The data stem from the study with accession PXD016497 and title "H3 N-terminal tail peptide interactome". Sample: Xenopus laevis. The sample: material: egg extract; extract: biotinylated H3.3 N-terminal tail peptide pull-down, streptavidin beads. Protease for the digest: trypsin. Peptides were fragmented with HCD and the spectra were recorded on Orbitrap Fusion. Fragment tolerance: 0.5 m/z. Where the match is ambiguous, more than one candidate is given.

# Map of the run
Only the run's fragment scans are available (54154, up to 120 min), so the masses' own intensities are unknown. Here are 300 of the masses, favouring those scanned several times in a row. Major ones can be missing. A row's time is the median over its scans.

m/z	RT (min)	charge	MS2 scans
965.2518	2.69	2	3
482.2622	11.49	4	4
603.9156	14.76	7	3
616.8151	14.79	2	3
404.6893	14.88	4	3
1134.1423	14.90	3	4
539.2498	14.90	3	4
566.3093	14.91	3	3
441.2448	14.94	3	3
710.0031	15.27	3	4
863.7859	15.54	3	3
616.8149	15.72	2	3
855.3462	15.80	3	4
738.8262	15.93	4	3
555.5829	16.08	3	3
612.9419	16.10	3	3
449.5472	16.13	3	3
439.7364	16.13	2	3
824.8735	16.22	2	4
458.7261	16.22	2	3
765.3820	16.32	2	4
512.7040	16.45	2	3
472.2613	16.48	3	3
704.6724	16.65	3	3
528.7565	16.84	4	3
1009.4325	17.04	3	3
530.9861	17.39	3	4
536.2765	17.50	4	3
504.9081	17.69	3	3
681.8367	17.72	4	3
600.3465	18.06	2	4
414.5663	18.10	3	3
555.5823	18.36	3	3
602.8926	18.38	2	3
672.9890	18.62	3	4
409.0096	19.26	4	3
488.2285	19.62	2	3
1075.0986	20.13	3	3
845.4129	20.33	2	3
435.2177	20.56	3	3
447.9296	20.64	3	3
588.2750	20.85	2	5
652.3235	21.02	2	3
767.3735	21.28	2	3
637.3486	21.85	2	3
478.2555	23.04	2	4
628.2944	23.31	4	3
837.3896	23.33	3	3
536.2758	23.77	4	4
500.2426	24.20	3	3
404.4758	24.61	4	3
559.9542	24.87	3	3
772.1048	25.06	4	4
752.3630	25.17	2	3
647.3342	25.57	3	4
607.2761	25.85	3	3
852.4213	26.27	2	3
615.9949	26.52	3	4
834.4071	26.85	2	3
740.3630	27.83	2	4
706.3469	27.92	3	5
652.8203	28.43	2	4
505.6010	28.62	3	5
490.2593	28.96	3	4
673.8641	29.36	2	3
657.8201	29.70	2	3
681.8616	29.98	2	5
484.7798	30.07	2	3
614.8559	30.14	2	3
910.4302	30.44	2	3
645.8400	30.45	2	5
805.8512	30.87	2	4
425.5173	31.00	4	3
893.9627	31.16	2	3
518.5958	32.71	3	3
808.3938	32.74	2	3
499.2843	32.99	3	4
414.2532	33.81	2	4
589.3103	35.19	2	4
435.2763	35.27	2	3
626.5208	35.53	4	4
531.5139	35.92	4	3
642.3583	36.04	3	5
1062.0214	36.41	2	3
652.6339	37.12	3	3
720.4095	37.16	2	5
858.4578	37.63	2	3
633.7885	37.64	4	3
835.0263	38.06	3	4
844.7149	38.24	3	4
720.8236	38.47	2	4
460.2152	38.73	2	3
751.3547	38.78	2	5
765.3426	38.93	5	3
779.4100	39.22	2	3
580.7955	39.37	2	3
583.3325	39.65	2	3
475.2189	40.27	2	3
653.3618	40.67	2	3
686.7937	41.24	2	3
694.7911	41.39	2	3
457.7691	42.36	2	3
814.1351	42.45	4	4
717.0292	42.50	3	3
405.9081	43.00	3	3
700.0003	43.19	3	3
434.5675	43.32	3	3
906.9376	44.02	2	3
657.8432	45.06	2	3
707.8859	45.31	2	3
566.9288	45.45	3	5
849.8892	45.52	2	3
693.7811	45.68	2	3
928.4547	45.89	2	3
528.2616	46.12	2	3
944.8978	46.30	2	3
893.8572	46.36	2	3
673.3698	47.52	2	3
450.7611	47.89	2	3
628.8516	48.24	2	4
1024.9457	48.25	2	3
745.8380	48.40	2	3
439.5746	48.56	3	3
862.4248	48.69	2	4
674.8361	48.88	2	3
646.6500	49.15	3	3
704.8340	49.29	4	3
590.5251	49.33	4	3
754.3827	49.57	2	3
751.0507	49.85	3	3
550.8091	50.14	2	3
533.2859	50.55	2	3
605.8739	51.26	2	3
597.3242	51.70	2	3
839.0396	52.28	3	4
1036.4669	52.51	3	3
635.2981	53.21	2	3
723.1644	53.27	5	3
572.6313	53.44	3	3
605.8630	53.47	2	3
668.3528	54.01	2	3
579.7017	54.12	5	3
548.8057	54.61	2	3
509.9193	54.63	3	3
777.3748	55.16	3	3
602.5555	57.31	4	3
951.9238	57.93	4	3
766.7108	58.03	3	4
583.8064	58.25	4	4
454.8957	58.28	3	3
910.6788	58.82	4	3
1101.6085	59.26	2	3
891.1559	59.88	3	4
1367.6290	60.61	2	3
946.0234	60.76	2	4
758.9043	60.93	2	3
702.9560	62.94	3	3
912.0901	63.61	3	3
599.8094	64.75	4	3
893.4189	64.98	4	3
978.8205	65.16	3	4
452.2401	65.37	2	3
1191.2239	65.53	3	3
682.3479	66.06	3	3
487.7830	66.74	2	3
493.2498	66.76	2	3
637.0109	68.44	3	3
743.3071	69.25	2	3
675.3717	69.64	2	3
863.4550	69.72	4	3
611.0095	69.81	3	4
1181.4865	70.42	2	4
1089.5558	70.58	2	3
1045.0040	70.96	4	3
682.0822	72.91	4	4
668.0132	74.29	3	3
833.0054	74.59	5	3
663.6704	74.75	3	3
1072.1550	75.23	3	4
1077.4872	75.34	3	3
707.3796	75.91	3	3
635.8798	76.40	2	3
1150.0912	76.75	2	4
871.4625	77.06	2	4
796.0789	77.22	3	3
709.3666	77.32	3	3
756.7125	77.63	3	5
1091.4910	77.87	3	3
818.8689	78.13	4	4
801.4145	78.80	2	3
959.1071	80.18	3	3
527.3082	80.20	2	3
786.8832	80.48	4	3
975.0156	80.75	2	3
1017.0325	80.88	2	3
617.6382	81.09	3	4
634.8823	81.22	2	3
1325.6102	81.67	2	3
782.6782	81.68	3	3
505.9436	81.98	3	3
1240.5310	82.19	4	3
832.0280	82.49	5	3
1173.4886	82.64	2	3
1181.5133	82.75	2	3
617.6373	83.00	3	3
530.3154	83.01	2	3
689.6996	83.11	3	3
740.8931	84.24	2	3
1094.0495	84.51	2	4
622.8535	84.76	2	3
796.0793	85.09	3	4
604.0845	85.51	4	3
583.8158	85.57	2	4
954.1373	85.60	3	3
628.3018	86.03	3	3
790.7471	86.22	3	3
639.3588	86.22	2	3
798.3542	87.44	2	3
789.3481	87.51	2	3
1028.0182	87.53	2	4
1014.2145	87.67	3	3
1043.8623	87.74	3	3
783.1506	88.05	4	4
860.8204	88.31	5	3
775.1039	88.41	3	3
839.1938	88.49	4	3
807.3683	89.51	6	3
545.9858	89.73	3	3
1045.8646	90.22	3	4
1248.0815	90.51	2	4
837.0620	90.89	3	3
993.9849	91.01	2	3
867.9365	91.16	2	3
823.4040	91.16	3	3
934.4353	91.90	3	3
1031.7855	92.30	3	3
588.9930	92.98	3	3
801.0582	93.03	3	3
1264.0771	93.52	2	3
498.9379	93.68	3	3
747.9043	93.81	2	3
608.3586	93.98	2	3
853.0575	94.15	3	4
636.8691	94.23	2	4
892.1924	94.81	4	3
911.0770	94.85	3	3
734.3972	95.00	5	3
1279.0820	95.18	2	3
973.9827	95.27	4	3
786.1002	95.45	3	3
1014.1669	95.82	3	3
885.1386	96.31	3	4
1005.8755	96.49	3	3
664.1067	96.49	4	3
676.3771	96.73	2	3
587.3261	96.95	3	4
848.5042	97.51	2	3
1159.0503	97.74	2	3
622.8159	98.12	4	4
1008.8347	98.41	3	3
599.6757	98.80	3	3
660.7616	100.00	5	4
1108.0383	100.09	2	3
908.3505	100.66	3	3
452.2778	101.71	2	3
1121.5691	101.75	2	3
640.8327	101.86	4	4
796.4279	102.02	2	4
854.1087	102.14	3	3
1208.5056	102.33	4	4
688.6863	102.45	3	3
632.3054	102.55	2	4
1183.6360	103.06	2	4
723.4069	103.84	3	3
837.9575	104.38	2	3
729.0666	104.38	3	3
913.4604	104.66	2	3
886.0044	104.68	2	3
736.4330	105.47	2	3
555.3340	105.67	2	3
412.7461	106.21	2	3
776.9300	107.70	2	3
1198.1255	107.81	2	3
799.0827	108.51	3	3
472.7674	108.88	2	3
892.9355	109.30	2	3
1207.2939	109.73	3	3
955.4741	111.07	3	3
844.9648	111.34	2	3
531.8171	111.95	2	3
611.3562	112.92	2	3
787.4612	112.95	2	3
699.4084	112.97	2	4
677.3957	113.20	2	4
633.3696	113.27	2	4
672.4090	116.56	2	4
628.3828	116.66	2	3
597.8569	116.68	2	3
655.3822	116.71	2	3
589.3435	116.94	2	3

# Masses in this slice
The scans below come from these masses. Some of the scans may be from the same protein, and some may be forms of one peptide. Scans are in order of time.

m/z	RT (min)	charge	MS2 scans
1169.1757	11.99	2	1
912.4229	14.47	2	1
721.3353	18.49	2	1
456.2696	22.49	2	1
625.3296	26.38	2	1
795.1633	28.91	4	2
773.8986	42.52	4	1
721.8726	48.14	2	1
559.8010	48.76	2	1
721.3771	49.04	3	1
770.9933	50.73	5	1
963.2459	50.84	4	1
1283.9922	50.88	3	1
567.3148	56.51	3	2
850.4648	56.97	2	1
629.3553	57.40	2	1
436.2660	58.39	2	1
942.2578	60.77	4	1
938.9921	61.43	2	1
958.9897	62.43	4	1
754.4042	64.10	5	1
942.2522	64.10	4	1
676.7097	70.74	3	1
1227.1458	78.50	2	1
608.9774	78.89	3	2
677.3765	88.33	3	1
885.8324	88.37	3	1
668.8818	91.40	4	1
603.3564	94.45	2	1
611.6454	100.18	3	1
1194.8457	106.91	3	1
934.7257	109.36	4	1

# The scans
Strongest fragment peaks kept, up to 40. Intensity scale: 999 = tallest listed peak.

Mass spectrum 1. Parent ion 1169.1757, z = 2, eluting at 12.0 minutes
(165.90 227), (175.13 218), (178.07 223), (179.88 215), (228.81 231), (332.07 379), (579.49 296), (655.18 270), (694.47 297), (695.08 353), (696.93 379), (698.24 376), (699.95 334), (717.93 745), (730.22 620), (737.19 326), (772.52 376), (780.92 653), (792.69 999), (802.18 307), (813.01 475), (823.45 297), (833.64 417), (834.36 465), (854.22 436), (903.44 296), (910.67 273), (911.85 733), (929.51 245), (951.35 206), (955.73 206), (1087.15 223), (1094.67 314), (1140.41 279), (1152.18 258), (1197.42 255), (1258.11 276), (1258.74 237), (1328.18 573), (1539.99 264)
Annotated peaks: nothing assigned
Assignment: no reliable match

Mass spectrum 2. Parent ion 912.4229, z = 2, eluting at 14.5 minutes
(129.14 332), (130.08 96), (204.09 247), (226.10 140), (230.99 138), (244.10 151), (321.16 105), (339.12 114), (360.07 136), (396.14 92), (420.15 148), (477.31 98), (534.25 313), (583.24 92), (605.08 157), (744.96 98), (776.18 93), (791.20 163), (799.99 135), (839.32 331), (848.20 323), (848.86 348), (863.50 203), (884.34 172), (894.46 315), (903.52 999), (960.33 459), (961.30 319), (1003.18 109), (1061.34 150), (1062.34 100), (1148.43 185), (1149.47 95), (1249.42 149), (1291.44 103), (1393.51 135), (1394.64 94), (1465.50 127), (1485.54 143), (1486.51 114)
Annotated peaks: 204.09 is y_2, 420.15 is y_4, 477.31 is y_5, 534.25 is y_6, 839.32 is y_9, 1485.54 is y_16, 799.99 is y_17²⁺, 848.86 is y_18²⁺, 226.10 is b_2, 339.12 is b_3, 396.14 is b_4, 129.14 is y_1-H2O, 321.16 is b_3-H2O, 903.52 is prec-H2O²⁺, 1486.51 is y_16 isotope
Assignment: KPLGSGNTDDSFAGGSEGK 99%
Protein: Microtubule-associated protein RP/EB family member 1 (mapre1.S, Q8UW77)

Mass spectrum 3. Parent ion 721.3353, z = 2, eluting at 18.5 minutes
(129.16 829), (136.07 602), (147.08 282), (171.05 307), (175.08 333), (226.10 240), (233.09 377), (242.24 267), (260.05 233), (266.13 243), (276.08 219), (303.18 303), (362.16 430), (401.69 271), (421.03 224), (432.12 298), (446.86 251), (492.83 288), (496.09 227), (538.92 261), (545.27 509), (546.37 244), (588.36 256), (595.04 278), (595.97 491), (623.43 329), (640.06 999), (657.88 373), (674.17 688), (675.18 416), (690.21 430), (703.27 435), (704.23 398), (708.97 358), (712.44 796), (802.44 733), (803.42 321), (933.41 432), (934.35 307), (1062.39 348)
Annotated peaks: 175.08 is y_1, 432.12 is y_3, 545.27 is y_4, 674.17 is y_5, 802.44 is y_6, 401.69 is y_6²⁺, 933.41 is y_7, 1062.39 is y_8, 233.09 is b_2-H2O, 640.06 is b_5 or y_10²⁺, 712.44 is prec-H2O²⁺, 546.37 is y_4 isotope, 803.42 is y_6 isotope, 934.35 is y_7 isotope
Assignment: YSEEMKEIQER 99%
Protein: Transcriptional regulator protein Pur-beta-A (purb-a, Q6PAC9) (or a close relative)

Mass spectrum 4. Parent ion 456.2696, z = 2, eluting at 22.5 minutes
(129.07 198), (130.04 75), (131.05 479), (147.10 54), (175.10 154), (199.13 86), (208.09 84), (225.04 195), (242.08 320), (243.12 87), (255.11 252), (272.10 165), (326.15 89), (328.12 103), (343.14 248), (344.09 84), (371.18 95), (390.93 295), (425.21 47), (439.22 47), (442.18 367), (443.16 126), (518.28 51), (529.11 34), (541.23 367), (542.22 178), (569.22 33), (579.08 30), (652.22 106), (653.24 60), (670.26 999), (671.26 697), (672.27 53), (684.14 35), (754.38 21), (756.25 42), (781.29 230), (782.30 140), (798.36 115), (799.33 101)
Annotated peaks: 175.10 is y_1, 272.10 is y_2, 442.18 is y_4, 541.23 is y_5, 670.26 is y_6, 798.36 is y_7, 242.08 is b_2, 371.18 is b_3, 569.22 is b_5, 255.11 is y_2-NH3, 326.15 is y_3-NH3, 425.21 is y_4-NH3, 652.22 is y_6-H2O, 781.29 is y_7-NH3, 225.04 is b_2-NH3, 343.14 is y_3 or a_3, 443.16 is y_4 isotope, 542.22 is y_5 isotope, 782.30 is y_7-NH3 isotope
Assignment: LQEVVAPR 99%
Protein: Anamorsin (ciapin1, Q4V7N8)

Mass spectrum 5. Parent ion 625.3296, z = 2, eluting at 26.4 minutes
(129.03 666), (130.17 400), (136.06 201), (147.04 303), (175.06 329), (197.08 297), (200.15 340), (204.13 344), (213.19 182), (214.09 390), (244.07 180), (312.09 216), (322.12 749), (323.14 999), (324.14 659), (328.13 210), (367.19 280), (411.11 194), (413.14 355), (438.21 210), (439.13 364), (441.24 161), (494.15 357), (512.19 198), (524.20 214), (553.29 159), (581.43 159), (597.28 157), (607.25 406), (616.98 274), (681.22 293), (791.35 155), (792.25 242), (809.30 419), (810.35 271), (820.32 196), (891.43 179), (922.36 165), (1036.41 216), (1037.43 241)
Annotated peaks: 147.04 is y_1, 204.13 is y_2, 367.19 is y_3, 681.22 is y_6, 809.30 is y_7, 922.36 is y_8, 1036.41 is y_9, 214.09 is b_2, 328.13 is b_3, 441.24 is b_4, 129.03 is y_1-H2O, 791.35 is y_7-H2O, 792.25 is y_7-NH3, 197.08 is b_2-NH3, 413.14 is a_4, 136.06 is immonium Y, 810.35 is y_7 isotope
Assignment: VNNLQSNIYGK 99%
Protein: Early endosome antigen 1 isoform X1 (eea1.L, A0A8J0UQT6)

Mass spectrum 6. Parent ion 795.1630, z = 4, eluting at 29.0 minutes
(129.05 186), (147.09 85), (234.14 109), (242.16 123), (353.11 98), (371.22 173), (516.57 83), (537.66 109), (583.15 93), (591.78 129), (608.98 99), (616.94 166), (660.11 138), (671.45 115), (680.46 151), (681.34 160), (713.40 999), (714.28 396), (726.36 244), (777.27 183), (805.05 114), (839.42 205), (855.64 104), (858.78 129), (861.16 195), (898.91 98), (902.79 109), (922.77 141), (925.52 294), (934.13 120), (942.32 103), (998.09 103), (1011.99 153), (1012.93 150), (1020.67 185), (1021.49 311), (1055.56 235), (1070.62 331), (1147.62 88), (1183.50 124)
Annotated peaks: 147.09 is y_1, 234.14 is y_2, 371.22 is y_3, 726.36 is y_6, 839.42 is y_7, 1055.56 is y_9, 1183.50 is y_10, 777.27 is y_13²⁺, 242.16 is b_2, 934.13 is b_15²⁺, 998.09 is b_16²⁺, 898.91 is b_22³⁺, 129.05 is y_1-H2O, 861.16 is b_14-H2O²⁺, 353.11 is b_3-NH3 or y_3-H2O, 713.40 is b_11²⁺ or y_18³⁺
Assignment: QLQQQREEKEQLSLQQQSEINQLHSK 99%
Protein: Early endosome antigen 1 isoform X1 (eea1.L, A0A8J0UQT6)

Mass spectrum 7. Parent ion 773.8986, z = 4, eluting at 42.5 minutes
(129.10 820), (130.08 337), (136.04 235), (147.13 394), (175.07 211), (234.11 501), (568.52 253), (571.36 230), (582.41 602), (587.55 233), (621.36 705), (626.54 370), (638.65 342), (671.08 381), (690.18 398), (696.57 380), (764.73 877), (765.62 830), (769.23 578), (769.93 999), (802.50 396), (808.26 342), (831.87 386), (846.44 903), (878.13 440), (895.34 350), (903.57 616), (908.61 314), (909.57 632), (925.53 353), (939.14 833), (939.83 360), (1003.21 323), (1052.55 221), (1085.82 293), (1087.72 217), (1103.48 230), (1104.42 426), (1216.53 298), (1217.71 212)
Annotated peaks: 147.13 is y_1, 234.11 is y_2, 1103.48 is y_9, 1216.53 is y_10, 808.26 is y_21³⁺, 582.41 is b_10²⁺, 696.57 is b_12²⁺, 846.44 is b_15²⁺, 903.57 is b_16²⁺, 939.14 is b_17²⁺, 626.54 is b_17³⁺, 129.10 is y_1-H2O, 1217.71 is y_10 isotope
Assignment: TAQRVDLQNHLDTAQNALQDKQQELSK 99%
Protein: Early endosome antigen 1 isoform X1 (eea1.L, A0A8J0UQT6)

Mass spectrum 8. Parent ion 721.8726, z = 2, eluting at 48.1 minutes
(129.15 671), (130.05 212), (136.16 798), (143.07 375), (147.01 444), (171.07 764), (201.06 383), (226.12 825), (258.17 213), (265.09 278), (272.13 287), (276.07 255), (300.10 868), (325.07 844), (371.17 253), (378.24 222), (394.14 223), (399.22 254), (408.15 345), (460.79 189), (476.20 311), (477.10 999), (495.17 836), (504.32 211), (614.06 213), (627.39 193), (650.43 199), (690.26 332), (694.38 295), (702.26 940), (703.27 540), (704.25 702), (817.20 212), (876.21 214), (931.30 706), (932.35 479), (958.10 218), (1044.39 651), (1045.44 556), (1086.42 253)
Annotated peaks: 147.01 is y_1, 276.07 is y_2, 476.20 is y_4, 702.26 is y_6, 817.20 is y_7, 931.30 is y_8, 1044.39 is y_9, 171.07 is b_2, 300.10 is b_3, 399.22 is b_4, 143.07 is a_2, 272.13 is a_3, 371.17 is a_4 or y_3-H2O, 703.27 is y_6 isotope, 932.35 is y_8 isotope
Assignment: VAEVLNDPESIEK 99%
Protein: Kinesin light chain (XELAEV_18041168mg, A0A974C1M6)

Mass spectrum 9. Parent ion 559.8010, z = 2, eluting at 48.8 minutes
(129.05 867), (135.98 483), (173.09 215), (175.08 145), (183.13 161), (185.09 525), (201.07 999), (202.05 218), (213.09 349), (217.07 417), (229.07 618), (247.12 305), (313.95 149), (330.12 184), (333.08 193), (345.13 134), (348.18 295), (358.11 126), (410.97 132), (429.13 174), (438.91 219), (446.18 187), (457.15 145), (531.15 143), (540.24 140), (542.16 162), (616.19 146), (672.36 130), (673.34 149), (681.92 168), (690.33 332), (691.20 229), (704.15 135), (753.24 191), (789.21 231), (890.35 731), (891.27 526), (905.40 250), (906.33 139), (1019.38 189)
Annotated peaks: 333.08 is y_3, 446.18 is y_4, 690.33 is y_6, 789.21 is y_7, 890.35 is y_8, 1019.38 is y_9, 229.07 is b_2, 330.12 is b_3, 429.13 is b_4, 129.05 is y_1-H2O, 540.24 is b_5-H2O, 201.07 is a_2, 891.27 is y_8 isotope
Assignment: VETVEDLVSK 99%
Protein: Electron transfer flavoprotein subunit beta (XELAEV_18036318mg, A0A974HDC5)

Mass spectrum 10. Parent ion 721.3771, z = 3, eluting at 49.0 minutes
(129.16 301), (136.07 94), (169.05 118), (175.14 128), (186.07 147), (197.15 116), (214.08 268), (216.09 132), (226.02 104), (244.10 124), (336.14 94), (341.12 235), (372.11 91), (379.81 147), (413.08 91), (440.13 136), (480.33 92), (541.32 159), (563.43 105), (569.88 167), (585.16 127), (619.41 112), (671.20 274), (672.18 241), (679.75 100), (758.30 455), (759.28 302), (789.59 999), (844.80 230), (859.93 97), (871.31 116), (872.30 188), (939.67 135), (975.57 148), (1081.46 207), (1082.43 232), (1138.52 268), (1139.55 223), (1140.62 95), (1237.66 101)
Annotated peaks: 175.14 is y_1, 671.20 is y_6, 336.14 is y_6²⁺, 758.30 is y_7, 379.81 is y_7²⁺, 871.31 is y_8, 1138.52 is y_11, 569.88 is y_11²⁺, 1237.66 is y_12, 619.41 is y_12²⁺, 789.59 is y_16²⁺, 939.67 is y_19²⁺, 214.08 is b_2, 585.16 is b_6, 440.13 is b_5-NH3, 186.07 is a_2, 541.32 is b_12²⁺ or y_10²⁺, 1081.46 is y_10 or b_12, 1139.55 is y_11 isotope
Assignment: VNAGDQPGADVGPLISPAAKER 90%
Protein: Methylmalonate-semialdehyde/malonate-semialdehyde dehydrogenase [acylating], mitochondrial (aldh6a1.L, Q2VPL8)

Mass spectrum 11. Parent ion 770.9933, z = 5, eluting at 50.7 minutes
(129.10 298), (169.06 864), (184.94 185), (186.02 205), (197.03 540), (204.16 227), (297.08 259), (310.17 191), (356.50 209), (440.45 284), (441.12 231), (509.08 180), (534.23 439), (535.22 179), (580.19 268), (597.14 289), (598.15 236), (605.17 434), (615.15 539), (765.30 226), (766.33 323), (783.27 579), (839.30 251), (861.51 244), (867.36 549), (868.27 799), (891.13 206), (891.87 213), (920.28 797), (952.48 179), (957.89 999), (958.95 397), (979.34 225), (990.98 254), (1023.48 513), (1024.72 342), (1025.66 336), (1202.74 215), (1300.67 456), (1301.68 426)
Annotated peaks: 204.16 is y_2, 534.23 is y_6, 605.17 is y_7, 839.30 is y_9, 1023.48 is y_31³⁺, 186.02 is b_2, 615.15 is b_6, 783.27 is b_8, 979.34 is b_10, 129.10 is y_1-H2O, 297.08 is b_3-NH3, 597.14 is b_6-H2O, 765.30 is b_8-H2O, 1202.74 is b_24-H2O²⁺ or y_24²⁺, 535.22 is y_6 isotope
Assignment: QGQETAPAPVLSAPVLNKPKKPLGSGN[Deamidated]TDDSFAGGSEGK 35%; alternatively QGQETAPAPVLSAPVLN[Deamidated]KPKKPLGSGNTDDSFAGGSEGK 25%; alternatively QGQETAPAPVLSAPVLNKPKKPLGSGNTDDSFAGGSEGK isolated at M+1 5%
Protein: Microtubule-associated protein RP/EB family member 1 (mapre1.S, Q8UW77), if the peptide is right

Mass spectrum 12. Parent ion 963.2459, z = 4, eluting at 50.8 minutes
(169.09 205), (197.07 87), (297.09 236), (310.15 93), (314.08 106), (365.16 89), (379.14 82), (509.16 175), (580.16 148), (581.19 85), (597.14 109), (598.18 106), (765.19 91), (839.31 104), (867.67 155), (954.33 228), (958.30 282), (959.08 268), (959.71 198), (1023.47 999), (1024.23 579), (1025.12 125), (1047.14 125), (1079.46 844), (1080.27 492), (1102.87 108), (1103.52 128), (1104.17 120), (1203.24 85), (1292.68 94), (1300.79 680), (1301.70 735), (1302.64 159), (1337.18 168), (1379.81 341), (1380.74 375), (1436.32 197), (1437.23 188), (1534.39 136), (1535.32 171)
Annotated peaks: 839.31 is y_9, 954.33 is y_10, 1300.79 is y_26²⁺, 867.67 is y_26³⁺, 1379.81 is y_28²⁺, 1436.32 is y_29²⁺, 1534.39 is y_31²⁺, 1023.47 is y_31³⁺, 1047.14 is y_32³⁺, 1079.46 is y_33³⁺, 314.08 is b_3, 169.09 is b_2-NH3, 297.09 is b_3-NH3, 597.14 is b_6-H2O
Assignment: QGQETAPAPVLSAPVLNKPKKPLGSGNTDDSFAGGSEGK 90%
Protein: Microtubule-associated protein RP/EB family member 1 (mapre1.S, Q8UW77)

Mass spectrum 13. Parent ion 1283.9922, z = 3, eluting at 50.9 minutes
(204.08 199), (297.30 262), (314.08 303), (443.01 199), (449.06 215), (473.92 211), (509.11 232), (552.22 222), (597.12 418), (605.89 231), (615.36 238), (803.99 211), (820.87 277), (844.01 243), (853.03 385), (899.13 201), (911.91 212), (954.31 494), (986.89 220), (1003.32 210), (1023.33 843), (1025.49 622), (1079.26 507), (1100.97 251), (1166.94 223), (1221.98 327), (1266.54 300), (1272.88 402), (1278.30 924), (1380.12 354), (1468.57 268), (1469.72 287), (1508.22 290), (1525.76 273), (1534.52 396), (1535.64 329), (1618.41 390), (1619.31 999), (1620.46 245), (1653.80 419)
Same neutral mass as scan 12, in a different charge state and at about the same time. Recurring here: scan 12's b_3, y_10, y_28²⁺, y_31²⁺, y_31³⁺ and y_33³⁺.
Annotated peaks: 204.08 is y_2, 954.31 is y_10, 1025.49 is y_21²⁺, 1380.12 is y_28²⁺, 1534.52 is y_31²⁺, 1023.33 is y_31³⁺, 1618.41 is y_33²⁺, 1079.26 is y_33³⁺, 1653.80 is y_34²⁺, 314.08 is b_3, 443.01 is b_4, 615.36 is b_6, 1266.54 is y_13-H2O, 1468.57 is y_16-NH3, 1525.76 is y_31-NH3²⁺ or y_31-H2O²⁺, 1278.30 is prec-H2O³⁺, 1469.72 is y_16-NH3 isotope
Assignment: QGQETAPAPVLSAPVLNKPKKPLGSGNTDDSFAGGSEGK 60%
Protein: Microtubule-associated protein RP/EB family member 1 (mapre1.S, Q8UW77), if the peptide is right

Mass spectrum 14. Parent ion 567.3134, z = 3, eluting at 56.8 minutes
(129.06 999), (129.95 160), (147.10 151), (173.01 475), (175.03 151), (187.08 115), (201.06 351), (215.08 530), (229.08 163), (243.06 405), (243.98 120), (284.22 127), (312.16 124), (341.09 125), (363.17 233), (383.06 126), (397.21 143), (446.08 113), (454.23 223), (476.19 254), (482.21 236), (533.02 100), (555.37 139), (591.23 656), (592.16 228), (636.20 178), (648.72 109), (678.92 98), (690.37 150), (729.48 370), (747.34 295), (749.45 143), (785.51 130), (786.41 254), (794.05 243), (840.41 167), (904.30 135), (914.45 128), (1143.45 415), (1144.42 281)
Annotated peaks: 175.03 is y_1, 363.17 is y_3, 476.19 is y_4, 591.23 is y_5, 690.37 is y_6, 747.34 is y_7, 1143.45 is y_11, 729.48 is y_14²⁺, 794.05 is y_15²⁺, 243.06 is b_2, 840.41 is b_8, 555.37 is b_11²⁺, 312.16 is b_3-H2O, 215.08 is a_2, 636.20 is y_12²⁺ or b_6-H2O, 592.16 is y_5 isotope, 1144.42 is y_11 isotope
Assignment: IESVKPADLGVDITSR 99%
Protein: Electron transfer flavoprotein subunit beta (XELAEV_18036318mg, A0A974HDC5)

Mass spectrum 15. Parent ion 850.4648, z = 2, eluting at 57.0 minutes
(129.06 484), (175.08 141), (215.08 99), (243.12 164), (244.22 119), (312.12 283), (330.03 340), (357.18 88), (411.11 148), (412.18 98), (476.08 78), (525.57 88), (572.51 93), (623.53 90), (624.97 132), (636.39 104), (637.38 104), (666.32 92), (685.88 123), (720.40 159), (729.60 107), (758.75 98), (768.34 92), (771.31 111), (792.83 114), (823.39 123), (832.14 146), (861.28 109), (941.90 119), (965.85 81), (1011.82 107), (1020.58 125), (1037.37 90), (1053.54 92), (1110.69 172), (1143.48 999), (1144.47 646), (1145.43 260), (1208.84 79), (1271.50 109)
Same neutral mass as scan 14, in a different charge state and at about the same time. Recurring here: scan 14's b_2, y_1, y_4, y_11 and y_14²⁺.
Annotated peaks: 175.08 is y_1, 476.08 is y_4, 1143.48 is y_11, 572.51 is y_11²⁺, 1271.50 is y_12, 685.88 is y_13²⁺, 729.60 is y_14²⁺, 243.12 is b_2, 330.03 is b_3, 312.12 is b_3-H2O, 411.11 is b_4-H2O, 823.39 is b_8-NH3, 215.08 is a_2, 636.39 is b_6-H2O or y_12²⁺, 1144.47 is y_11 isotope
Assignment: IESVKPADLGVDITSR 90%
Protein: Electron transfer flavoprotein subunit beta (XELAEV_18036318mg, A0A974HDC5)

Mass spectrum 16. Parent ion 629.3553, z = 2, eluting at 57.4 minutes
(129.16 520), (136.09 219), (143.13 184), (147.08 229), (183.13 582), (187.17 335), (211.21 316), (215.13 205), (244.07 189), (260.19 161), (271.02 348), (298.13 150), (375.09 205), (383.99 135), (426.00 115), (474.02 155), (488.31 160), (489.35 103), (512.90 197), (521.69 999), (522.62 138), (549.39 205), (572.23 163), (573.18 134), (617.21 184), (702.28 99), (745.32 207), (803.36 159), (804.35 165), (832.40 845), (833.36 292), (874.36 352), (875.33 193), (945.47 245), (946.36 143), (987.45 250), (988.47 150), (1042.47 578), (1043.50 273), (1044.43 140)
Annotated peaks: 147.08 is y_1, 260.19 is y_2, 375.09 is y_3, 702.28 is y_6, 803.36 is y_7, 874.36 is y_8, 987.45 is y_9, 271.02 is b_3, 383.99 is b_4, 549.39 is y_10-H2O²⁺, 875.33 is y_8 isotope, 988.47 is y_9 isotope
Assignment: AAQLATEVVDLK 99%
Protein: Early endosome antigen 1 isoform X1 (eea1.L, A0A8J0UQT6)

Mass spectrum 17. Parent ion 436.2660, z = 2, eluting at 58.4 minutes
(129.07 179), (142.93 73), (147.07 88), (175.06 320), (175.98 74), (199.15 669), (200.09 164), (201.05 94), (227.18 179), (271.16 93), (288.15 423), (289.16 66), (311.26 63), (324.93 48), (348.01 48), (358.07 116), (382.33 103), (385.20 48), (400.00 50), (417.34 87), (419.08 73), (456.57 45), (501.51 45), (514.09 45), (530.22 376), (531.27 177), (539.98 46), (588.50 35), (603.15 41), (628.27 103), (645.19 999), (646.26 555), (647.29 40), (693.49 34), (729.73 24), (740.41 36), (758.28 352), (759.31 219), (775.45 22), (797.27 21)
Annotated peaks: 175.06 is y_1, 288.15 is y_2, 417.34 is y_3, 530.22 is y_4, 645.19 is y_5, 758.28 is y_6, 227.18 is b_2, 271.16 is y_2-NH3, 628.27 is y_5-NH3, 740.41 is y_6-H2O, 199.15 is a_2, 531.27 is y_4 isotope, 646.26 is y_5 isotope, 759.31 is y_6 isotope
Assignment: IIDIELR 99%
Protein: Cleavage and polyadenylation specificity factor subunit 2 (cpsf2, Q9W799)

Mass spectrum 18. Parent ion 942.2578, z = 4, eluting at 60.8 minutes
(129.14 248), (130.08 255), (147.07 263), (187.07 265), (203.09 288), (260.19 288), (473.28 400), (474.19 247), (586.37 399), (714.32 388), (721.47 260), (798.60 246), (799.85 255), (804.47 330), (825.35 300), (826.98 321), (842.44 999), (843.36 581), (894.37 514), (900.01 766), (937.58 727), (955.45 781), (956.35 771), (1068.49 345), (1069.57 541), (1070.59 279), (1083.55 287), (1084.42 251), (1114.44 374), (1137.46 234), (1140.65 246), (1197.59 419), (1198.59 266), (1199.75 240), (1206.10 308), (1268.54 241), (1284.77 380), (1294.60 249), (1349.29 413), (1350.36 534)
Annotated peaks: 147.07 is y_1, 260.19 is y_2, 473.28 is y_4, 586.37 is y_5, 714.32 is y_6, 842.44 is y_7, 955.45 is y_8, 1068.49 is y_9, 1197.59 is y_10, 1268.54 is y_11, 1114.44 is y_21²⁺, 203.09 is b_2, 1083.55 is b_22²⁺, 1206.10 is b_24²⁺, 1284.77 is b_26²⁺, 1349.29 is b_27²⁺, 900.01 is b_27³⁺, 129.14 is y_1-H2O, 130.08 is y_1-NH3, 825.35 is y_7-NH3, 1294.60 is b_13-H2O, 843.36 is y_7 isotope, 1198.59 is y_10 isotope
Assignment: TTVSNKPAQGISKKPATVGNGEDESAELIQQINVLK isolated at M+1 90%
Protein: a variant or close relative of Microtubule-associated protein RP/EB family member 1 (mapre1.S, Q8UW77)

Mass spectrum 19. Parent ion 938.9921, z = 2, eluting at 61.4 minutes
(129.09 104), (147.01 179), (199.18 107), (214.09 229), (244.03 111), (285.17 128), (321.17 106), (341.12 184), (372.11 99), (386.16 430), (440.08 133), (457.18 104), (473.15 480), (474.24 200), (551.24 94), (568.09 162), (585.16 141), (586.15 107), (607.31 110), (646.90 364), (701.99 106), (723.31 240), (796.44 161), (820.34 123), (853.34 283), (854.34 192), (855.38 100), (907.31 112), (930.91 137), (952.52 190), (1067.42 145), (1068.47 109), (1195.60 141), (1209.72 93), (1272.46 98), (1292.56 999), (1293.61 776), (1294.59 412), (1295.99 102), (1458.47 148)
Compared with scan 10, this peptide measures about 285.14 Da lighter. Recurring here: scan 10's b_2 and b_6. Moved by the same mass, divided by the ion's charge: that scan's y_6 to 386.16 (y_4 here), y_7 to 473.15 (y_5 here), y_11 to 853.34 (y_9 here), y_12 to 952.52 (y_10 here), y_16²⁺ to 646.90 (y_14²⁺ here).
Annotated peaks: 147.01 is y_1, 386.16 is y_4, 473.15 is y_5, 796.44 is y_8, 853.34 is y_9, 952.52 is y_10, 1067.42 is y_11, 1195.60 is y_13, 1292.56 is y_14, 646.90 is y_14²⁺, 214.09 is b_2, 285.17 is b_3, 457.18 is b_5, 585.16 is b_6, 129.09 is y_1-H2O, 701.99 is y_15-H2O²⁺, 440.08 is b_5-NH3, 568.09 is b_6-NH3, 907.31 is b_10-H2O, 930.91 is prec-NH3²⁺, 474.24 is y_5 isotope, 854.34 is y_9 isotope, 1068.47 is y_11 isotope, 1293.61 is y_14 isotope
Assignment: VNAGDQPGADVGPLISPAAK 99%
Protein: Methylmalonate-semialdehyde/malonate-semialdehyde dehydrogenase [acylating], mitochondrial (aldh6a1.L, Q2VPL8)

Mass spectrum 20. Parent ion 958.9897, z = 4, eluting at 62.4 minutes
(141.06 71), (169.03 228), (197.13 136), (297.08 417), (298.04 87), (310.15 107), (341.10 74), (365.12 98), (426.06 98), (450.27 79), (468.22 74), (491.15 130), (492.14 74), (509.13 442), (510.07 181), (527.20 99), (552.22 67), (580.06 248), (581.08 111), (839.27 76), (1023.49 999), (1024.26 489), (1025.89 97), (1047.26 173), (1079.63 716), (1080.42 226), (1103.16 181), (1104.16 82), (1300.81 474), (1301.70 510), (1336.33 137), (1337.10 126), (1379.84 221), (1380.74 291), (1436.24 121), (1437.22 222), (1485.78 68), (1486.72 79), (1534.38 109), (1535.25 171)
Compared with scan 12, this peptide measures about 17.02 Da lighter. Shared peaks include scan 12's y_9, y_26²⁺, y_28²⁺, y_29²⁺, y_31²⁺, y_31³⁺, y_32³⁺ and y_33³⁺. Shifted by that mass: that scan's b_3 to 297.08.
Annotated peaks: 839.27 is y_9, 1300.81 is y_26²⁺, 1336.33 is y_27²⁺, 1379.84 is y_28²⁺, 1436.24 is y_29²⁺, 1534.38 is y_31²⁺, 1023.49 is y_31³⁺, 1047.26 is y_32³⁺, 1079.63 is y_33³⁺, 1103.16 is y_34³⁺, 169.03 is b_2, 297.08 is b_3, 426.06 is b_4, 527.20 is b_5, 509.13 is b_5-H2O, 141.06 is a_2, 510.07 is b_5-H2O isotope
Assignment: [Gln->pyro-Glu]-QGQETAPAPVLSAPVLNKPKKPLGSGNTDDSFAGGSEGK 90%
Protein: Microtubule-associated protein RP/EB family member 1 (mapre1.S, Q8UW77)

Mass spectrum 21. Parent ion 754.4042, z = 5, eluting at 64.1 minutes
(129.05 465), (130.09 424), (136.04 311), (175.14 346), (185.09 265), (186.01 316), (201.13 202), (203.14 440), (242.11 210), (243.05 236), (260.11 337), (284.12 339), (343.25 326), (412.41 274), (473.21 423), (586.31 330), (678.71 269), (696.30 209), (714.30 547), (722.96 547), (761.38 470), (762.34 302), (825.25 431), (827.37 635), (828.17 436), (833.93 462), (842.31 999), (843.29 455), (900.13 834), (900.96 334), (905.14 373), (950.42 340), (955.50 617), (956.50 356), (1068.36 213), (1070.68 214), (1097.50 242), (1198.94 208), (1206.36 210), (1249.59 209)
Annotated peaks: 260.11 is y_2, 473.21 is y_4, 586.31 is y_5, 714.30 is y_6, 842.31 is y_7, 955.50 is y_8, 678.71 is y_12²⁺, 203.14 is b_2, 1097.50 is b_11, 905.14 is b_18²⁺, 722.96 is b_22³⁺, 761.38 is b_23³⁺, 1206.36 is b_24²⁺, 1249.59 is b_25²⁺, 900.13 is b_27³⁺, 129.05 is y_1-H2O, 242.11 is y_2-H2O, 243.05 is y_2-NH3, 696.30 is y_6-H2O, 1070.68 is y_20-H2O²⁺, 185.09 is b_2-H2O, 284.12 is b_3-H2O, 175.14 is a_2, 843.29 is y_7 isotope, 956.50 is y_8 isotope
Assignment: TTVSNKPAQGISKKPATVGN[Deamidated]GEDESAELIQQINVLK isolated at M+2 85%
Protein: a variant or close relative of Microtubule-associated protein RP/EB family member 1 (mapre1.S, Q8UW77)

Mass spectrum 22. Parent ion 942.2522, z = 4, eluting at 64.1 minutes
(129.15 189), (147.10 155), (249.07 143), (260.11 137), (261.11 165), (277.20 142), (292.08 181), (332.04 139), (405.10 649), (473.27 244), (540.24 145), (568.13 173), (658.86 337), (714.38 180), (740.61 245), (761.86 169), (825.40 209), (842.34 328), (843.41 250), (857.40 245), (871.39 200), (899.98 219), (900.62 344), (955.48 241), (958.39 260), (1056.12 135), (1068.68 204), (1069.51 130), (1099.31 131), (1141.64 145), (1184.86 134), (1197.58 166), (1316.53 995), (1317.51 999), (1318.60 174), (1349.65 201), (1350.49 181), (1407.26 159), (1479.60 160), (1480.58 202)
Annotated peaks: 147.10 is y_1, 260.11 is y_2, 473.27 is y_4, 714.38 is y_6, 842.34 is y_7, 955.48 is y_8, 1068.68 is y_9, 1197.58 is y_10, 1141.64 is b_23²⁺, 857.40 is b_26³⁺, 1349.65 is b_27²⁺, 129.15 is y_1-H2O, 825.40 is y_7-NH3, 1069.51 is y_9 isotope
Assignment: TTVSNKPAQGISKKPATVGN[Deamidated]GEDESAELIQQINVLK 65%; alternatively TTVSN[Deamidated]KPAQGISKKPATVGNGEDESAELIQQINVLK 10%; alternatively TTVSNKPAQ[Deamidated]GISKKPATVGNGEDESAELIQQINVLK 5%
Positional isomers that this scan does not fully resolve.
Protein: a variant or close relative of Microtubule-associated protein RP/EB family member 1 (mapre1.S, Q8UW77)

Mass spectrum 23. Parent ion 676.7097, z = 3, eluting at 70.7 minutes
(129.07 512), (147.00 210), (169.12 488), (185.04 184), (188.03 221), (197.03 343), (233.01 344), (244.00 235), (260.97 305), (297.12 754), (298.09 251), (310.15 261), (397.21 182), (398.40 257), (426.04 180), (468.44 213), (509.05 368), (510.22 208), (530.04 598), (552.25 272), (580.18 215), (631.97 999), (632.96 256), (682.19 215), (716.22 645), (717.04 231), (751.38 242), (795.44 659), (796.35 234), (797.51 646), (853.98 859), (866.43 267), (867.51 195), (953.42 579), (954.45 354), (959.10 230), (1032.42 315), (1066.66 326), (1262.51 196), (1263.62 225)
Against scan 20, this peptide measures about 1804.82 Da lighter. Recurring here: that scan's b_2, b_3 and b_4. Moved by the same mass, divided by the ion's charge: that scan's y_26²⁺ to 398.40 (y_7²⁺ here), y_31²⁺ to 631.97 (y_12²⁺ here).
Annotated peaks: 147.00 is y_1, 244.00 is y_2, 795.44 is y_7, 398.40 is y_7²⁺, 953.42 is y_9, 1066.66 is y_10, 1262.51 is y_12, 631.97 is y_12²⁺, 716.22 is y_14²⁺, 751.38 is y_15²⁺, 959.10 is y_19²⁺, 169.12 is b_2, 297.12 is b_3, 426.04 is b_4, 129.07 is y_1-H2O, 509.05 is b_5-H2O, 580.18 is b_6-H2O, 866.43 is y_8 or y_17²⁺, 796.35 is y_7 isotope, 954.45 is y_9 isotope
Assignment: [Gln->pyro-Glu]-QGQETAPAPVLSAPVLNKPK 99%
Protein: Microtubule-associated protein RP/EB family member 1 (mapre1.S, Q8UW77)

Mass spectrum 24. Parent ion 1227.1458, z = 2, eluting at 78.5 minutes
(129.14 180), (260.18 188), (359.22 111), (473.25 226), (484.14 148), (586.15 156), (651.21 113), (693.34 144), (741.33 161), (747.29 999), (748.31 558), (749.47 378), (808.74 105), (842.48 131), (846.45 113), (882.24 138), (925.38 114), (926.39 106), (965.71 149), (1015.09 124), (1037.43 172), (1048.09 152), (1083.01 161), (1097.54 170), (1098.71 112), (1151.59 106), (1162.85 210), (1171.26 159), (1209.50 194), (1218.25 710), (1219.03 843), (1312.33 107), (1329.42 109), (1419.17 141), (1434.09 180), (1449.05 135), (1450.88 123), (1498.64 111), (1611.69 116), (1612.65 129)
Annotated peaks: 260.18 is y_2, 359.22 is y_3, 473.25 is y_4, 586.15 is y_5, 842.48 is y_7, 693.34 is b_14²⁺, 1498.64 is b_15, 1611.69 is b_16, 1048.09 is b_20²⁺, 1097.54 is b_21²⁺, 129.14 is y_1-H2O, 651.21 is b_7-NH3, 1218.25 is prec-H2O²⁺, 1219.03 is prec-NH3²⁺, 1612.65 is b_16 isotope
Assignment: KPATVGNGEDESAELIQQINVLK 90%
Protein: Microtubule-associated protein RP/EB family member 1 (mapre1.S, Q8UW77)

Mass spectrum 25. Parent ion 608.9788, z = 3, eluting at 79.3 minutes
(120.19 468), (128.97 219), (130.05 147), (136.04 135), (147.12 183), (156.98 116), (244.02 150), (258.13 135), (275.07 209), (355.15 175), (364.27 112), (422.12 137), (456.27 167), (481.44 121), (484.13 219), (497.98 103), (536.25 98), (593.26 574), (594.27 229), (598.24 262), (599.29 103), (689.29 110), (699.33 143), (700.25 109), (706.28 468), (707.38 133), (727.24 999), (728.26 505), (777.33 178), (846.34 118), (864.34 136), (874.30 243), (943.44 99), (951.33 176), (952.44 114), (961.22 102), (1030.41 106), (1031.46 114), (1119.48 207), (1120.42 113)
Annotated peaks: 147.12 is y_1, 275.07 is y_2, 422.12 is y_3, 536.25 is y_4, 593.26 is y_5, 706.28 is y_6, 777.33 is y_7, 864.34 is y_8, 951.33 is y_9, 484.13 is b_4, 598.24 is b_5, 727.24 is b_6, 364.27 is b_6²⁺, 874.30 is b_7, 481.44 is b_8²⁺, 1119.48 is b_10, 128.97 is y_1-H2O, 258.13 is y_2-NH3, 689.29 is y_6-NH3, 1030.41 is b_9-H2O, 244.02 is a_2, 120.19 is immonium F, 594.27 is y_5 isotope, 599.29 is b_5 isotope, 707.38 is y_6 isotope, 728.26 is b_6 isotope, 952.44 is y_9 isotope, 1120.42 is b_10 isotope
Assignment: DRLVNEFSSALGNFQK 99%
Protein: Syntaxin-7 (stx7.L, Q7ZWP6)

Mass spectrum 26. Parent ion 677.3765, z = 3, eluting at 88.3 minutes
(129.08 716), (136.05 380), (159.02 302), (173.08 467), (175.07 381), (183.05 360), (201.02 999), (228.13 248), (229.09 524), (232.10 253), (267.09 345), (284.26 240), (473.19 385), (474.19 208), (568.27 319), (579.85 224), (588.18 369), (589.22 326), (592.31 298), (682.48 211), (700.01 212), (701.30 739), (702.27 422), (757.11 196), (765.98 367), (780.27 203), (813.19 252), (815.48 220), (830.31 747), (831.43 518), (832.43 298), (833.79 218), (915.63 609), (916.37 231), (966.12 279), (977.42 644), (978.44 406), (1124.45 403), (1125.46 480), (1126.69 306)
Annotated peaks: 175.07 is y_1, 232.10 is y_2, 579.85 is y_11²⁺, 701.30 is y_14²⁺, 765.98 is y_15²⁺, 815.48 is y_16²⁺, 915.63 is y_18²⁺, 966.12 is y_19²⁺, 201.02 is b_2, 757.11 is y_15-H2O²⁺, 173.08 is a_2
Assignment: VTSLVESGVKEGASLLLDGR 90%
Protein: Methylmalonate-semialdehyde/malonate-semialdehyde dehydrogenase [acylating], mitochondrial (aldh6a1.L, Q2VPL8)

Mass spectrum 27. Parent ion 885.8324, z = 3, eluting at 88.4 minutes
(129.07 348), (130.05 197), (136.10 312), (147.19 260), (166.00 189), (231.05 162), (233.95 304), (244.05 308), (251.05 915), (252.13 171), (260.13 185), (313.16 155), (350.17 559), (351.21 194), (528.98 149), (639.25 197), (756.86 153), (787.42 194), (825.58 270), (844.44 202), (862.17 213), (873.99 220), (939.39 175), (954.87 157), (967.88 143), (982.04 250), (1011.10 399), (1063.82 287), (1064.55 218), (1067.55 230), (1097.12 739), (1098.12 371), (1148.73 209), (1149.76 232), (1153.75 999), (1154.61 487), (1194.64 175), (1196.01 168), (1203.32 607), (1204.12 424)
Annotated peaks: 147.19 is y_1, 260.13 is y_2, 954.87 is y_17²⁺, 1011.10 is y_18²⁺, 1097.12 is y_20²⁺, 1153.75 is y_21²⁺, 1203.32 is y_22²⁺, 251.05 is b_2, 350.17 is b_3, 862.17 is b_8, 1063.82 is b_19²⁺, 129.07 is y_1-H2O, 844.44 is b_8-H2O, 1194.64 is y_22-NH3²⁺ or y_22-H2O²⁺, 351.21 is b_3 isotope
Assignment: LHVIGDLNNELLQRPGIEDVAVLK 90%
Protein: Early endosome antigen 1 isoform X1 (eea1.L, A0A8J0UQT6)

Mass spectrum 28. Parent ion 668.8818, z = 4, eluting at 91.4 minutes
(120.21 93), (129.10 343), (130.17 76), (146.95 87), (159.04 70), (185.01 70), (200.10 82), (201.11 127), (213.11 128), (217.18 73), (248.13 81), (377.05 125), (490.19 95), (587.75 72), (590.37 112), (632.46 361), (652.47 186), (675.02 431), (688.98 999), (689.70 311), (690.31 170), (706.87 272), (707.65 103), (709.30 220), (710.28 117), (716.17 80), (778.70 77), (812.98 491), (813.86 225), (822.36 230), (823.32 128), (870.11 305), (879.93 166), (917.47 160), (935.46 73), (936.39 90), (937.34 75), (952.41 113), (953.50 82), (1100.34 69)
Annotated peaks: nothing assigned
Assignment: no reliable match

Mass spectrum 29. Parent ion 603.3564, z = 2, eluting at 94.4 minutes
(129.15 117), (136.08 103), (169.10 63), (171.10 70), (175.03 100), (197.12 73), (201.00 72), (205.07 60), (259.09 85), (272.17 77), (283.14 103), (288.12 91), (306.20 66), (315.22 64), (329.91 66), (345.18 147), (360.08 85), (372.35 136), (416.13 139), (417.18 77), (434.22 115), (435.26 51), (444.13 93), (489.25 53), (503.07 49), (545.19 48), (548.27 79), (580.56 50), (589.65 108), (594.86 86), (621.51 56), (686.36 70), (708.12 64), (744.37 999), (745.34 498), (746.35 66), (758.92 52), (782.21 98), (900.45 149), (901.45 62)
Annotated peaks: 175.03 is y_1, 288.12 is y_2, 548.27 is y_4, 744.37 is y_6, 900.45 is y_8, 205.07 is b_2, 306.20 is b_3, 345.18 is b_4-H2O, 444.13 is b_5-H2O, 745.34 is y_6 isotope
Assignment: FGTGVPVLFLR 99%
Protein: Bifunctional 3'-5' exonuclease/ATP-dependent helicase WRN (wrn, O93530)

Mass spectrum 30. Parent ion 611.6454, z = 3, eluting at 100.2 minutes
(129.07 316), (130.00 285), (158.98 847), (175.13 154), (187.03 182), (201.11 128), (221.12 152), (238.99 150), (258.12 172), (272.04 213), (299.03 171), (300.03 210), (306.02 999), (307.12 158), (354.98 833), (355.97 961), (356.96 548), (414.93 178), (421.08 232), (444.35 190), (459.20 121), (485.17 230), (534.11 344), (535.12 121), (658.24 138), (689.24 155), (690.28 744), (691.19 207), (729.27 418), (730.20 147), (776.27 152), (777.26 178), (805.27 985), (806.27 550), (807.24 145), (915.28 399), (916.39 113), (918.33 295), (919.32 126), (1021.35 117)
Annotated peaks: 175.13 is y_1, 306.02 is y_2, 421.08 is y_3, 534.11 is y_4, 690.28 is y_6, 805.27 is y_7, 918.33 is y_8, 658.24 is b_6, 729.27 is b_7, 915.28 is b_8, 158.98 is immonium W, 535.12 is y_4 isotope, 691.19 is y_6 isotope, 730.20 is b_7 isotope, 806.27 is y_7 isotope, 916.39 is b_8 isotope, 919.32 is y_8 isotope
Assignment: AKDTELAWIDGVLDMR 99%
Protein: Cleavage and polyadenylation specificity factor subunit 2 (cpsf2, Q9W799)

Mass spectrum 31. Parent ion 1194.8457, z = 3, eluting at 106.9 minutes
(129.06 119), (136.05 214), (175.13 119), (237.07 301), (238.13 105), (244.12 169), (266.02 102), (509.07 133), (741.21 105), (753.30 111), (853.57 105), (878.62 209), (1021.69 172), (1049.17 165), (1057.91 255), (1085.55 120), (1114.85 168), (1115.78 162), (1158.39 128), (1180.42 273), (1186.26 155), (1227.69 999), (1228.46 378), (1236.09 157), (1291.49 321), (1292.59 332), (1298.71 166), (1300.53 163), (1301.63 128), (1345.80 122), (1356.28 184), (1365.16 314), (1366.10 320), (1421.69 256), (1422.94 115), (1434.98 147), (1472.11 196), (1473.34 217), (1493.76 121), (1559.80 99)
Annotated peaks: 175.13 is y_1, 878.62 is y_14²⁺, 1114.85 is y_18²⁺, 1236.09 is y_20²⁺, 1300.53 is y_21²⁺, 1365.16 is y_22²⁺, 1421.69 is y_23²⁺, 1472.11 is y_24²⁺, 509.07 is b_4, 741.21 is b_6, 1291.49 is y_21-H2O²⁺, 1356.28 is y_22-H2O²⁺, 237.07 is a_2, 1057.91 is y_17²⁺ or y_26-H2O³⁺, 136.05 is immonium Y
Assignment: TYEDMTLEELEDNEDEFGEEDERAIELYR 90%
Protein: Phosducin-like protein 3 (pdcl3.L, Q6DEC2)

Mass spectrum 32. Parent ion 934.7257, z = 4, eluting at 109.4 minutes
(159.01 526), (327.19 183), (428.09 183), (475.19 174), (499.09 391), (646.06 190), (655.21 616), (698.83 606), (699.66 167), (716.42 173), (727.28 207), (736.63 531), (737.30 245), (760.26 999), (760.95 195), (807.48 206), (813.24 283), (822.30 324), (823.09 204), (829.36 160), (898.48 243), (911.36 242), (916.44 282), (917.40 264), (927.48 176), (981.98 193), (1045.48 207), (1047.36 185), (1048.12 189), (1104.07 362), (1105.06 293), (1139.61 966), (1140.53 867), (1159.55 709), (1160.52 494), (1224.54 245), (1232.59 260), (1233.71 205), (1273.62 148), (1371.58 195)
Annotated peaks: 475.19 is y_4, 716.42 is y_6, 829.36 is y_7, 916.44 is y_8, 1045.48 is y_9, 1159.55 is y_10, 327.19 is b_3, 981.98 is b_18²⁺, 655.21 is b_18³⁺, 1047.36 is b_19²⁺, 698.83 is b_19³⁺, 1104.07 is b_20²⁺, 736.63 is b_20³⁺, 1139.61 is b_21²⁺, 760.26 is b_21³⁺, 1232.59 is b_22²⁺, 898.48 is y_8-H2O, 822.30 is b_22³⁺ or y_14²⁺, 159.01 is immonium W, 1160.52 is y_10 isotope
Assignment: [Acetyl]-AVNVHSTSVTSDNLSRHDMLAWINESLQLNLTK 90%
Protein: Microtubule-associated protein RP/EB family member 1 (mapre1.S, Q8UW77)

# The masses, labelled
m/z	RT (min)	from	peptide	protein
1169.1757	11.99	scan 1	not assigned	-
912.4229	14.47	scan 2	KPLGSGNTDDSFAGGSEGK	mapre1.S
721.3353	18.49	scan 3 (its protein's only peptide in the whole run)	YSEEMKEIQER	purb-a (or a close relative) (rests on one peptide)
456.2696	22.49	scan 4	LQEVVAPR	ciapin1
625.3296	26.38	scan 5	VNNLQSNIYGK	eea1.L
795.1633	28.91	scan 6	QLQQQREEKEQLSLQQQSEINQLHSK	eea1.L
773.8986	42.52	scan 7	TAQRVDLQNHLDTAQNALQDKQQELSK	eea1.L
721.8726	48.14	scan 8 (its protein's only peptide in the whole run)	VAEVLNDPESIEK	Kinesin light chain (A0A974C1M6) (rests on one peptide)
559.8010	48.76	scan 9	VETVEDLVSK	Electron transfer flavoprotein subunit beta (A0A974HDC5)
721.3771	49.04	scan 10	VNAGDQPGADVGPLISPAAKER	aldh6a1.L
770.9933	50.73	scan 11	QGQETAPAPVLSAPVLNKPKKPLGSGN[Deamidated]TDDSFAGGSEGK (only a guess)	mapre1.S, if the peptide is right
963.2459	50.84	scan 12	QGQETAPAPVLSAPVLNKPKKPLGSGNTDDSFAGGSEGK	mapre1.S
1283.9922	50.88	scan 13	QGQETAPAPVLSAPVLNKPKKPLGSGNTDDSFAGGSEGK (uncertain)	mapre1.S, if the peptide is right
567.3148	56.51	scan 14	IESVKPADLGVDITSR	Electron transfer flavoprotein subunit beta (A0A974HDC5)
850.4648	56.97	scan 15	IESVKPADLGVDITSR	Electron transfer flavoprotein subunit beta (A0A974HDC5)
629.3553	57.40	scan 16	AAQLATEVVDLK	eea1.L
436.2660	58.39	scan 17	IIDIELR	cpsf2
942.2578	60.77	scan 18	TTVSNKPAQGISKKPATVGNGEDESAELIQQINVLK isolated at M+1	a variant or close relative of mapre1.S
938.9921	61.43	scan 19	VNAGDQPGADVGPLISPAAK	aldh6a1.L
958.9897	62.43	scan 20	[Gln->pyro-Glu]-QGQETAPAPVLSAPVLNKPKKPLGSGNTDDSFAGGSEGK	mapre1.S
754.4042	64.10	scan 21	TTVSNKPAQGISKKPATVGN[Deamidated]GEDESAELIQQINVLK isolated at M+2	a variant or close relative of mapre1.S
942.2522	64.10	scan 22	TTVSNKPAQGISKKPATVGN[Deamidated]GEDESAELIQQINVLK (site uncertain)	a variant or close relative of mapre1.S
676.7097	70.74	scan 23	[Gln->pyro-Glu]-QGQETAPAPVLSAPVLNKPK	mapre1.S
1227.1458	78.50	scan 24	KPATVGNGEDESAELIQQINVLK	mapre1.S
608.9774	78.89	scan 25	DRLVNEFSSALGNFQK	stx7.L
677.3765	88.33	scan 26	VTSLVESGVKEGASLLLDGR	aldh6a1.L
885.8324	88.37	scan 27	LHVIGDLNNELLQRPGIEDVAVLK	eea1.L
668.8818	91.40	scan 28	not assigned	-
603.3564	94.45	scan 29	FGTGVPVLFLR	wrn
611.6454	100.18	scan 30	AKDTELAWIDGVLDMR	cpsf2
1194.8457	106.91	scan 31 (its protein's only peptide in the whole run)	TYEDMTLEELEDNEDEFGEEDERAIELYR	pdcl3.L (rests on one peptide)
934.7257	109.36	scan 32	[Acetyl]-AVNVHSTSVTSDNLSRHDMLAWINESLQLNLTK	mapre1.S

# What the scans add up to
- Scans 2, 12, 18, 20, 21, 22, 23, 24 and 32: 6 peptides of Microtubule-associated protein RP/EB family member 1 (mapre1.S, Q8UW77) or of its close relatives. Scans 11 and 13 may belong here too.
- Scans 5, 6, 7, 16 and 27: 5 peptides of Early endosome antigen 1 isoform X1 (eea1.L, A0A8J0UQT6). These scans cover residues 203-214, 242-265, 435-460, 697-723 and 1062-1072 of its 1445 residues.
- Scans 9, 14 and 15: 2 peptides of Electron transfer flavoprotein subunit beta (XELAEV_18036318mg, A0A974HDC5). These scans cover residues 205-220 and 238-247 of its 254 residues.
- Scans 10, 19 and 26: 3 peptides of Methylmalonate-semialdehyde/malonate-semialdehyde dehydrogenase [acylating], mitochondrial (aldh6a1.L, Q2VPL8). These scans cover residues 333-374 of its 523 residues.
- Scans 17 and 30: 2 peptides of Cleavage and polyadenylation specificity factor subunit 2 (cpsf2, Q9W799). These scans cover residues 376-382 and 623-638 of its 783 residues.